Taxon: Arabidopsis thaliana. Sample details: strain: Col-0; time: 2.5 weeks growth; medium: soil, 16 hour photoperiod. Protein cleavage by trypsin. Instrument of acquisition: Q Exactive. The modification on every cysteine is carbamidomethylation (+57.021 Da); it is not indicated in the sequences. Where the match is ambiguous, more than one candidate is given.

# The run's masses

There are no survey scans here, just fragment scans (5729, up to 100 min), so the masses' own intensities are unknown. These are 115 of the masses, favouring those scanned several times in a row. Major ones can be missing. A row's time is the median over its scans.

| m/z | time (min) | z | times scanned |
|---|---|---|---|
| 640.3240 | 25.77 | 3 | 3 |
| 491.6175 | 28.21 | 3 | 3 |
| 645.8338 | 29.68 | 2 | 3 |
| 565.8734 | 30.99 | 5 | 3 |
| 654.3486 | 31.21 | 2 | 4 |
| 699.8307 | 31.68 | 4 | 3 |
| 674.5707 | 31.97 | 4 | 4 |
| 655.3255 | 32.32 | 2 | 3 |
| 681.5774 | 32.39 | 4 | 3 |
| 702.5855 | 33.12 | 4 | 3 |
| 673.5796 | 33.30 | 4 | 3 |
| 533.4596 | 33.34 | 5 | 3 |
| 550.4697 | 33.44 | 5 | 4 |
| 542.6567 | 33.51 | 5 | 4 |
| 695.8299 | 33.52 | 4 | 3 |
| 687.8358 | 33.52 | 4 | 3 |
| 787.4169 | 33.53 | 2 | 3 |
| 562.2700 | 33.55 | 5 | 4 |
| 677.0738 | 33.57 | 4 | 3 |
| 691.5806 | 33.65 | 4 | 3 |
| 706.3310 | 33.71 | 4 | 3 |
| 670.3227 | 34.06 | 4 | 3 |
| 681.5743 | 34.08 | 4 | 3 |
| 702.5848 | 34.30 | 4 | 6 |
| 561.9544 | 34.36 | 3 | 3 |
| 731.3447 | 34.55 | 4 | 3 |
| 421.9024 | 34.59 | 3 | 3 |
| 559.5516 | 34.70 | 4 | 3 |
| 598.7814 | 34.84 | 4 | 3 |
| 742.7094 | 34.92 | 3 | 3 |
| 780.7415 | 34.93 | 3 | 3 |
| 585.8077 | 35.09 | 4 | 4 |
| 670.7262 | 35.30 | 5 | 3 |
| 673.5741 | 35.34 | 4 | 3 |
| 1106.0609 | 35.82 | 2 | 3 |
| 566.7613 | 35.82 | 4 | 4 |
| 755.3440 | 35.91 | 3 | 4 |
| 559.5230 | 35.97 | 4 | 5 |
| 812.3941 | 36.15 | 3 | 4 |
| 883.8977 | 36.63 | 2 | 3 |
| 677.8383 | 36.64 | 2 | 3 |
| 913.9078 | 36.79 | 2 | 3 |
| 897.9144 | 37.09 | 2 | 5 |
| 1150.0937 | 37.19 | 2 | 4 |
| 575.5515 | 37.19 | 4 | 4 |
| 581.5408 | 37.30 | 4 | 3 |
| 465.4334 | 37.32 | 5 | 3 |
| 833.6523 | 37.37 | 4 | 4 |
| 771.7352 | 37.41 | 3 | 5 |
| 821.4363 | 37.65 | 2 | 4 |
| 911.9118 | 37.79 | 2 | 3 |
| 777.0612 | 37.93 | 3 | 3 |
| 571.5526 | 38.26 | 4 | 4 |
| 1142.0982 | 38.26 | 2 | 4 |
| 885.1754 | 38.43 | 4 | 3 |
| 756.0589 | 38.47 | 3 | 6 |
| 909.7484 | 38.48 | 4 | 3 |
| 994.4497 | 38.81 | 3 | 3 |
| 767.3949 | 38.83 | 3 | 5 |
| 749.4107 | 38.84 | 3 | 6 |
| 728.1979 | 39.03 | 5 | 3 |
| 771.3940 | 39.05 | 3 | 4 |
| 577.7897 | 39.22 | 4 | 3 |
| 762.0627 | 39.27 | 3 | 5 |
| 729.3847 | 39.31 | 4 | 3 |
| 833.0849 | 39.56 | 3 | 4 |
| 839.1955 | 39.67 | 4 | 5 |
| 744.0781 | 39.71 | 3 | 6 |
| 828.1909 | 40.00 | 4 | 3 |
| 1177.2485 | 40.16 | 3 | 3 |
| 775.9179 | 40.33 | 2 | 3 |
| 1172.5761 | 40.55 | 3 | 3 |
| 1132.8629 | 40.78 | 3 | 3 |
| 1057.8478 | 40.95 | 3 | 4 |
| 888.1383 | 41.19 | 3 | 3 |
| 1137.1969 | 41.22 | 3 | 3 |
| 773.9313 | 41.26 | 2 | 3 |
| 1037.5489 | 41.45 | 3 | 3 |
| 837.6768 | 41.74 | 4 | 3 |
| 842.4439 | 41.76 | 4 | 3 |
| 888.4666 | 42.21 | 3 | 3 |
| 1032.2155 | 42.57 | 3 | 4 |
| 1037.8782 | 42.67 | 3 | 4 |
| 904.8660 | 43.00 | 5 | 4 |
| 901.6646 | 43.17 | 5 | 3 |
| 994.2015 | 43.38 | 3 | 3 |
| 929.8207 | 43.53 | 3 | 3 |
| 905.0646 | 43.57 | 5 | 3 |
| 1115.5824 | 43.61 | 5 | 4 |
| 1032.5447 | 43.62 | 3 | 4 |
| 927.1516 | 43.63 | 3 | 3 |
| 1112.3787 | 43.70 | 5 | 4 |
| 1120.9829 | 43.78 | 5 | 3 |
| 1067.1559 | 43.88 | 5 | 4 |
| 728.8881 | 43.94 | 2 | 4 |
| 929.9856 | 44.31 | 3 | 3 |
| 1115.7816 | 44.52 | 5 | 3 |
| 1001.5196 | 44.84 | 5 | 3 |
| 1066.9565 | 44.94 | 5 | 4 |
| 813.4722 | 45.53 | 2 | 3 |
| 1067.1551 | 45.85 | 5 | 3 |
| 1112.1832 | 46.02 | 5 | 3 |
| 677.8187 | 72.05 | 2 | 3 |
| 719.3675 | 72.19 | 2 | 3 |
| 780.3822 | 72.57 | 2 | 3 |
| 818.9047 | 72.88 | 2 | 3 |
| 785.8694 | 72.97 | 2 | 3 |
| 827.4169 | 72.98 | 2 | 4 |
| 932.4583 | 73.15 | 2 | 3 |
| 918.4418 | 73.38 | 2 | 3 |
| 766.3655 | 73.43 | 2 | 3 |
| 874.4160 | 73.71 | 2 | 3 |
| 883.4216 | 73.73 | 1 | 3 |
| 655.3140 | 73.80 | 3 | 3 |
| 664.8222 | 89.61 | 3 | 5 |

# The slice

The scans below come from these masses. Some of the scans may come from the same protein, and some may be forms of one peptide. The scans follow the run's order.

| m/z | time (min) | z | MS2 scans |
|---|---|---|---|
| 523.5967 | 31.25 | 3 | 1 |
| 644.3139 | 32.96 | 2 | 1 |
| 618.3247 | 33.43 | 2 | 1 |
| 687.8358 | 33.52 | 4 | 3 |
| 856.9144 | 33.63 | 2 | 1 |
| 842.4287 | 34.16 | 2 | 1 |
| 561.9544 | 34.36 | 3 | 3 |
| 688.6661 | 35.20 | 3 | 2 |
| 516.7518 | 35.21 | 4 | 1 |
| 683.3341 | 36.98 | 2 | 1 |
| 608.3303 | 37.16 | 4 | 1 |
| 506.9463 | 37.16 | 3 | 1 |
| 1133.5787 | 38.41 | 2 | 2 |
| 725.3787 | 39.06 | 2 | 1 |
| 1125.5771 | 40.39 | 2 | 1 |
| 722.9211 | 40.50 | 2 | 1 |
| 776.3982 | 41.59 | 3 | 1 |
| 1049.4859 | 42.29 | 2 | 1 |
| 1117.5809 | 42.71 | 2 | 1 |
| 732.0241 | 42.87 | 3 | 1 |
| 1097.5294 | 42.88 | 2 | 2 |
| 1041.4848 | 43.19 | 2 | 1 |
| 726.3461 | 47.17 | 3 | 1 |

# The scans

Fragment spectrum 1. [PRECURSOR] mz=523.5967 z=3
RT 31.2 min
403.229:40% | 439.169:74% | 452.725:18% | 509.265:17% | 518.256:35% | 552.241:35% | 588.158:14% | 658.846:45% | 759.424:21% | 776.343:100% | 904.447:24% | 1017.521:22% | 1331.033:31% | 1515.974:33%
Peptide matches:
* DHWLLKEEDIDR, 0.99
From: Phytyl ester synthase 2, chloroplastic (PES2, Q9LW26)
Fragment annotation: y6 = 776.34, b3 = 439.17, y10++ = 658.85, y3 = 403.23, y4 = 518.26, y7 = 904.45, y8 = 1017.52, y7++ = 452.73, y8++ = 509.27

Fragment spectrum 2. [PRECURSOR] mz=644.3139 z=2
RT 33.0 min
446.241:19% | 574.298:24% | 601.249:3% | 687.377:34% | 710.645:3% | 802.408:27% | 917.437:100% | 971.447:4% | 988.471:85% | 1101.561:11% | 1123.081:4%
Peptide matches:
* ADLADDLQAEAR, 0.99
From: Protein ACTIVITY OF BC1 COMPLEX KINASE 3, chloroplastic (ABC1K3, Q9MA15)
Fragment annotation: y8 = 917.44, y9 = 988.47, y6 = 687.38, y7 = 802.41, y5 = 574.30, y4 = 446.24, y10 = 1101.56, y9-NH3 = 971.45, b6 = 601.25

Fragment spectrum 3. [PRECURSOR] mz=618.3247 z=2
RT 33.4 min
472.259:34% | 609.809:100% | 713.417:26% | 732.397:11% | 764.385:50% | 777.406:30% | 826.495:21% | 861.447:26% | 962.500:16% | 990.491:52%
Peptide matches:
* RLSDFLEEAR, 0.90
From: Phytyl ester synthase 2, chloroplastic (PES2, Q9LW26)
Fragment annotation: precursor-NH3++ = 609.81, b8 = 990.49, y6 = 764.39, b4 = 472.26, b7 = 861.45, a8 = 962.50, b6 = 732.40

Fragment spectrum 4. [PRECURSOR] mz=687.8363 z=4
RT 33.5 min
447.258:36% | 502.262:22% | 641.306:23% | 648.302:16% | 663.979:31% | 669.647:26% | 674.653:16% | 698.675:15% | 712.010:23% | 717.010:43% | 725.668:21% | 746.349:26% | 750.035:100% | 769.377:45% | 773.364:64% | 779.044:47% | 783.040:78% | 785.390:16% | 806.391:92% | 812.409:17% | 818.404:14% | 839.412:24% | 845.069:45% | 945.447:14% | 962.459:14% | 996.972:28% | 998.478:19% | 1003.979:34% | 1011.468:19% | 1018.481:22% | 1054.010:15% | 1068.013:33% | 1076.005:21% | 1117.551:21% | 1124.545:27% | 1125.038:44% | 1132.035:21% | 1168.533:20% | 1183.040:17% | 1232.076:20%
Peptide matches: no confident match

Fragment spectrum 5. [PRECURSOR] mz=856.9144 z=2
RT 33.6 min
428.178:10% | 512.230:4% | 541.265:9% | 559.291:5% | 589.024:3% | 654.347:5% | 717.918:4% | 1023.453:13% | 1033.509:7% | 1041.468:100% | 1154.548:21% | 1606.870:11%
Peptide matches:
* IKEMGITEDEWYAK, 0.45
From: Protein PLASTID TRANSCRIPTIONALLY ACTIVE 10 (PTAC10, F4JF21), if the peptide is right
Fragment annotation: y8 = 1041.47, y9 = 1154.55, y8-H2O = 1023.45, b5 = 559.29, y8-H2O++ = 512.23

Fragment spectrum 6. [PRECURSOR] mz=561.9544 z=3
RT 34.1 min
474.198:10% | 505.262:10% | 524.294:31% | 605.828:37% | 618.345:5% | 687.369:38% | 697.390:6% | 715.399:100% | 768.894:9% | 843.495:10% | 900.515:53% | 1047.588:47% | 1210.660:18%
Peptide matches:
* FYYYFGKPIETAGK, 0.99
From: Phytyl ester synthase 2, chloroplastic (PES2, Q9LW26)
Fragment annotation: y7 = 715.40, y9 = 900.52, y10 = 1047.59, y12++ = 687.37, y11++ = 605.83, y10++ = 524.29, y11 = 1210.66, y5 = 505.26, b3 = 474.20, y8 = 843.50, y13++ = 768.89, y7-H2O = 697.39, y6 = 618.35

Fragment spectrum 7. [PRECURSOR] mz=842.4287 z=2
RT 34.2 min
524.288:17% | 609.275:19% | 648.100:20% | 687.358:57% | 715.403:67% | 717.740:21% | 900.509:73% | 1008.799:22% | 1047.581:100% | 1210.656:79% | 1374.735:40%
Same neutral mass as scan 6, in a different charge state and at about the same time. Shared peaks include scan 6's y7, y9, y10, y10++, y11 and y12++.
Peptide matches:
* FYYYFGKPIETAGK, 0.90
From: Phytyl ester synthase 2, chloroplastic (PES2, Q9LW26)
Fragment annotation: y10 = 1047.58, y11 = 1210.66, y9 = 900.51, y7 = 715.40, y12++ = 687.36, y10++ = 524.29

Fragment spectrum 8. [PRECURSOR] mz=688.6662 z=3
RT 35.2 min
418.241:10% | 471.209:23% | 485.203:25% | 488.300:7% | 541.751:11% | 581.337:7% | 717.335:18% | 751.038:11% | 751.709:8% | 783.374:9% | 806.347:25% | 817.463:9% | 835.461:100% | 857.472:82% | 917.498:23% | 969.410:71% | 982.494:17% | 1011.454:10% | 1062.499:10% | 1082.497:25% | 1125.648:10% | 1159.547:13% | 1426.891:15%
Peptide matches:
* SHDHITDYIM[Oxidation]PTTFELK, 0.90
From: Phytyl ester synthase 2, chloroplastic (PES2, Q9LW26)
Fragment annotation: y7 = 835.46, b8 = 969.41, b7 = 806.35, b8++ = 485.20, b9 = 1082.50, y8 = 982.49, b9++ = 541.75

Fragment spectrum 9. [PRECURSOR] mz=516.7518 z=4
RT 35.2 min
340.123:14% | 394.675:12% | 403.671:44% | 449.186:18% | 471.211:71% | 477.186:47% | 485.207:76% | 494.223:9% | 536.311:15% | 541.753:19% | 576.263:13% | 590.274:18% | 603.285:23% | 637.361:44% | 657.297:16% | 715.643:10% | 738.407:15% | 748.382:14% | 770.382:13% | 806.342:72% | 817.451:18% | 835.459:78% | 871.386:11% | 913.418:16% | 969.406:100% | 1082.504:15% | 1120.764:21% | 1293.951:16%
The same neutral mass as scan 8, in a different charge state and at about the same time. The peaks in common include that scan's b7, b8, b8++, b9, b9++ and y7.
Peptide matches:
* SHDHITDYIM[Oxidation]PTTFELK, 0.99
From: Phytyl ester synthase 2, chloroplastic (PES2, Q9LW26)
Fragment annotation: b8 = 969.41, y7 = 835.46, b8++ = 485.21, b7 = 806.34, b4 = 477.19, y5 = 637.36, b7++ = 403.67, b9++ = 541.75, y7-H2O = 817.45, b5 = 590.27, y4 = 536.31, y6 = 738.41, b9 = 1082.50, b3 = 340.12, b7-H2O++ = 394.68

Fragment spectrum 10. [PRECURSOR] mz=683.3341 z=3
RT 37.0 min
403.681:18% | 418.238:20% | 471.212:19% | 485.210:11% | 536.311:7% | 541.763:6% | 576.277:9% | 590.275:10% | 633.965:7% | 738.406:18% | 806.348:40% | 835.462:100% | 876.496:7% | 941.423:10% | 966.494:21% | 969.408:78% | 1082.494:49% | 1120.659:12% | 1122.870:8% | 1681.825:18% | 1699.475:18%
Relative to scan 8, the neutral mass is about 16.00 Da lighter. Recurring here: that scan's b7, b8, b8++, b9, b9++ and y7. Moved by the same mass: scan 8's y8 to 966.49.
Peptide matches:
* SHDHITDYIMPTTFELK, 0.90
From: Phytyl ester synthase 2, chloroplastic (PES2, Q9LW26)
Fragment annotation: y7 = 835.46, b8 = 969.41, b9 = 1082.49, b7 = 806.35, y8 = 966.49, y7++ = 418.24, b7++ = 403.68, y6 = 738.41, b8++ = 485.21, a8 = 941.42, b5 = 590.28, y4 = 536.31, b9++ = 541.76

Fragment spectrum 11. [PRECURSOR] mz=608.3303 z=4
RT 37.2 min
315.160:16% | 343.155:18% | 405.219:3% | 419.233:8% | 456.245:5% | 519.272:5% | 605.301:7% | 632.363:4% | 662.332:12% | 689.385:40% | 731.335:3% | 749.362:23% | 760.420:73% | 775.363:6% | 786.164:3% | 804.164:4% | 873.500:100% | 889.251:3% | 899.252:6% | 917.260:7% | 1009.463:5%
Peptide matches: unknown

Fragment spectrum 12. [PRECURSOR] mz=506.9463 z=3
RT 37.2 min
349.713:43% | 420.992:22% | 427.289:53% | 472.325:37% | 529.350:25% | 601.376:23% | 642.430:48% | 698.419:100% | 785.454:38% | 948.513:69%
Peptide matches:
* AIDASIYSPELIAR, 0.90
From: Protein ACTIVITY OF BC1 COMPLEX KINASE 3, chloroplastic (ABC1K3, Q9MA15)
Fragment annotation: y6 = 698.42, y8 = 948.51, y6++ = 349.71, y7 = 785.45, y4 = 472.33, y5 = 601.38

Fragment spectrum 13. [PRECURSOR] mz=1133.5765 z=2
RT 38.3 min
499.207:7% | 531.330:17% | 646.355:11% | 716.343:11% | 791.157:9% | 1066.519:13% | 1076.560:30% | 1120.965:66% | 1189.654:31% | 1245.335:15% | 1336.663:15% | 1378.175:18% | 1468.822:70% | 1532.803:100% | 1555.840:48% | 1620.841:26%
Peptide matches:
* LLM[Oxidation]DGTSPVM[Oxidation]LSTLEDGTVVR, 0.90
From: Phytyl ester synthase 2, chloroplastic (PES2, Q9LW26)
Fragment annotation: y14 = 1532.80, y15-CH4SO = 1555.84, y11 = 1189.65, y10 = 1076.56, y5 = 531.33, y12 = 1336.66, y6 = 646.36

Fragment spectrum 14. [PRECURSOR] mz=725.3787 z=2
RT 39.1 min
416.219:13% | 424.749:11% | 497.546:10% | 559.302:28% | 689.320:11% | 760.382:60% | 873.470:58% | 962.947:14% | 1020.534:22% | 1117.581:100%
Peptide matches: no confident match

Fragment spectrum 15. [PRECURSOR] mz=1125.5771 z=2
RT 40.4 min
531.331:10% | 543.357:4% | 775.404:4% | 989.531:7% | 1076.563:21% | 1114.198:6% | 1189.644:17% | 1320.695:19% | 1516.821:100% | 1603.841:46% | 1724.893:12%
Compared with scan 13, this peptide measures about 16.00 Da lighter. Shared peaks include scan 13's y5, y10 and y11. Moved by the same mass: that scan's y14 to 1516.82.
Peptide matches:
* LLM[Oxidation]DGTSPVMLSTLEDGTVVR, 0.90
From: Phytyl ester synthase 2, chloroplastic (PES2, Q9LW26)
Fragment annotation: y14 = 1516.82, y15 = 1603.84, y10 = 1076.56, y12 = 1320.70, y11 = 1189.64, y5 = 531.33, y9 = 989.53, y7 = 775.40

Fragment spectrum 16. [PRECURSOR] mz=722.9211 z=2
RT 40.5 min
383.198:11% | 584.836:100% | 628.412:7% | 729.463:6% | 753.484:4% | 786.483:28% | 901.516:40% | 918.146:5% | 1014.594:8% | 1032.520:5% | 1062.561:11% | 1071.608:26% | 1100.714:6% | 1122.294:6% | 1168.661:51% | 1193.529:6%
Peptide matches:
* YLPGIDGTGLGLIR, 0.90
From: Phytyl ester synthase 2, chloroplastic (PES2, Q9LW26)
Fragment annotation: y12++ = 584.84, y12 = 1168.66, y9 = 901.52, y8 = 786.48, y11 = 1071.61, y10 = 1014.59, y6 = 628.41, y7 = 729.46

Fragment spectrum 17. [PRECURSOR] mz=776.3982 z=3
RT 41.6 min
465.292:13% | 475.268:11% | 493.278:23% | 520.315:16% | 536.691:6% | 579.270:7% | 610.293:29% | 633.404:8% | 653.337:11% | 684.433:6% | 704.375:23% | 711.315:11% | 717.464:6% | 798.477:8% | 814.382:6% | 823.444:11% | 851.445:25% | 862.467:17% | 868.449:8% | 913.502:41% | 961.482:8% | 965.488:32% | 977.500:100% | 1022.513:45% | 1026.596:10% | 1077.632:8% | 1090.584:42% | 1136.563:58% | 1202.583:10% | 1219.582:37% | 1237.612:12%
Peptide matches: unassigned

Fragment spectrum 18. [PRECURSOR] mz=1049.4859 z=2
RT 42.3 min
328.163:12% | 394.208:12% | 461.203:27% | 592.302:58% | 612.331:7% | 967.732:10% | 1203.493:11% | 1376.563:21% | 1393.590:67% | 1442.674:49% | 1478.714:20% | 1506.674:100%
Peptide matches:
* M[Oxidation]LYQASHGWSSEIPTFDL, 0.60
From: Phytyl ester synthase 2, chloroplastic (PES2, Q9LW26), if the peptide is right
Fragment annotation: b13 = 1506.67, b12 = 1393.59, y5 = 592.30, b13-CH4SO = 1442.67, PTFD internal = 461.20, b12-NH3 = 1376.56

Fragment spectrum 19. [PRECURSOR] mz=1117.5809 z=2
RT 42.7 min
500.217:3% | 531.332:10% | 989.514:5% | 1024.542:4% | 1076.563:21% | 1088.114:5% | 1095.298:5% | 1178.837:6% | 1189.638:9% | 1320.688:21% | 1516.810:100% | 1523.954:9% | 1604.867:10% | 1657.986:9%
Relative to scan 15, this peptide measures about 15.99 Da lighter. Shared peaks include scan 15's y5, y9, y10, y11, y12 and y14.
Peptide matches:
* LLMDGTSPVMLSTLEDGTVVR, 0.90
From: Phytyl ester synthase 2, chloroplastic (PES2, Q9LW26)
Fragment annotation: y14 = 1516.81, y10 = 1076.56, y12 = 1320.69, y5 = 531.33, y11 = 1189.64, y9 = 989.51

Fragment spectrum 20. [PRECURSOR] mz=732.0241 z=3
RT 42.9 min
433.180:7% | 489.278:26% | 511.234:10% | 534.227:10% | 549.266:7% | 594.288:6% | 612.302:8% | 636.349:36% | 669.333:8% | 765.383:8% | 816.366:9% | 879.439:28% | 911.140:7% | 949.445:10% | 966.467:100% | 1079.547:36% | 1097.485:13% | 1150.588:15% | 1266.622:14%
Peptide matches:
* QGDPLTGM[Oxidation]LDALSNEFSVQR, 0.99
From: Phytyl ester synthase 2, chloroplastic (PES2, Q9LW26)
Fragment annotation: y8 = 966.47, y9 = 1079.55, y5 = 636.35, y7 = 879.44, y4 = 489.28, y10 = 1150.59, b11-H2O = 1097.49, y8-NH3 = 949.45, b8 = 816.37, b7 = 669.33, y6 = 765.38, b6 = 612.30, b6-H2O = 594.29

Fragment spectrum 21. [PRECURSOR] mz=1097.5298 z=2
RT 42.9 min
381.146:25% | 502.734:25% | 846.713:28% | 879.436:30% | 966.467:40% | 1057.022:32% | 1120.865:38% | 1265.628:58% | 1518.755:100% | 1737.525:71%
Peptide matches:
* QGDPLTGM[Oxidation]LDALSNEFSVQR, 0.60
From: Phytyl ester synthase 2, chloroplastic (PES2, Q9LW26), if the peptide is right
Fragment annotation: y14-CH4SO = 1518.76, y11 = 1265.63, y8 = 966.47, y7 = 879.44, b4-NH3 = 381.15

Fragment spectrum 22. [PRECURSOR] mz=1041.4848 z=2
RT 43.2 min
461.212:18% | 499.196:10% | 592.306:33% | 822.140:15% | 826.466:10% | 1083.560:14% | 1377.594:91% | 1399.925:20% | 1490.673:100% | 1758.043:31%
Peptide matches:
* MLYQASHGWSSEIPTFDL, 0.60
From: Phytyl ester synthase 2, chloroplastic (PES2, Q9LW26), if the peptide is right
Fragment annotation: b13 = 1490.67, b12 = 1377.59, y5 = 592.31

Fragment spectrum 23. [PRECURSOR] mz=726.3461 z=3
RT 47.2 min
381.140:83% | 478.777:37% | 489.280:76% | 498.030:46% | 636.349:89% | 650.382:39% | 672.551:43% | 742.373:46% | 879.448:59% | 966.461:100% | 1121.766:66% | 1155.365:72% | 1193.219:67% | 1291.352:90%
Against scan 20, the neutral mass is about 17.03 Da lighter. The peaks in common include that scan's y4, y5, y7 and y8.
Peptide matches:
* [Gln->pyro-Glu]-QGDPLTGM[Oxidation]LDALSNEFSVQR, 0.90
From: Phytyl ester synthase 2, chloroplastic (PES2, Q9LW26)
Fragment annotation: y8 = 966.46, y5 = 636.35, b4 = 381.14, y4 = 489.28, y7 = 879.45

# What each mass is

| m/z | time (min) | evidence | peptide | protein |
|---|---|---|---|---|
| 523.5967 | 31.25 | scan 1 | DHWLLKEEDIDR | PES2 |
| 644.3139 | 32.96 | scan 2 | ADLADDLQAEAR | ABC1K3 |
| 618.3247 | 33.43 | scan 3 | RLSDFLEEAR | PES2 |
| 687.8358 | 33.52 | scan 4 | unknown | - |
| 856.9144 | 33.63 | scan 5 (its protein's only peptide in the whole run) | IKEMGITEDEWYAK (only a guess) | PTAC10, if the peptide is right (rests on one peptide) |
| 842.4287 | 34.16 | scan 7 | FYYYFGKPIETAGK | PES2 |
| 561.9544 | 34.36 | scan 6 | FYYYFGKPIETAGK | PES2 |
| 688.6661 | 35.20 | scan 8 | SHDHITDYIM[Oxidation]PTTFELK | PES2 |
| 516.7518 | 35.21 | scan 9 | SHDHITDYIM[Oxidation]PTTFELK | PES2 |
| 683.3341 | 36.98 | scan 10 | SHDHITDYIMPTTFELK | PES2 |
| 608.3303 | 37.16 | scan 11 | unknown | - |
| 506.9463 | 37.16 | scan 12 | AIDASIYSPELIAR | ABC1K3 |
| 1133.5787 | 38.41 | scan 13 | LLM[Oxidation]DGTSPVM[Oxidation]LSTLEDGTVVR | PES2 |
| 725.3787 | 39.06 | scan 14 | unknown | - |
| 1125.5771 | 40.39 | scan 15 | LLM[Oxidation]DGTSPVMLSTLEDGTVVR | PES2 |
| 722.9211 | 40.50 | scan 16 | YLPGIDGTGLGLIR | PES2 |
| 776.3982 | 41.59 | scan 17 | unknown | - |
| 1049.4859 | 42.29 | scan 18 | M[Oxidation]LYQASHGWSSEIPTFDL (uncertain) | PES2, if the peptide is right |
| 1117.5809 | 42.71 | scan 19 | LLMDGTSPVMLSTLEDGTVVR | PES2 |
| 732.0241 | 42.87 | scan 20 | QGDPLTGM[Oxidation]LDALSNEFSVQR | PES2 |
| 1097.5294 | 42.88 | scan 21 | QGDPLTGM[Oxidation]LDALSNEFSVQR (uncertain) | PES2, if the peptide is right |
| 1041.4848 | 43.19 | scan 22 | MLYQASHGWSSEIPTFDL (uncertain) | PES2, if the peptide is right |
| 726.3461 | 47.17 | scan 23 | [Gln->pyro-Glu]-QGDPLTGM[Oxidation]LDALSNEFSVQR | PES2 |

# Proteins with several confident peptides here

- Scans 1, 3, 6, 7, 8, 9, 10, 13, 15, 16, 19, 20 and 23: 7 peptides of Phytyl ester synthase 2, chloroplastic (PES2, Q9LW26). These scans cover residues 86-95, 125-138, 253-272, 336-347, 390-406, 414-434 and 627-640 of its 701 residues. Scans 18, 21 and 22 may belong here too.
- Scans 2 and 12: 2 peptides of Protein ACTIVITY OF BC1 COMPLEX KINASE 3, chloroplastic (ABC1K3, Q9MA15). These scans cover residues 74-85 and 90-103 of its 711 residues.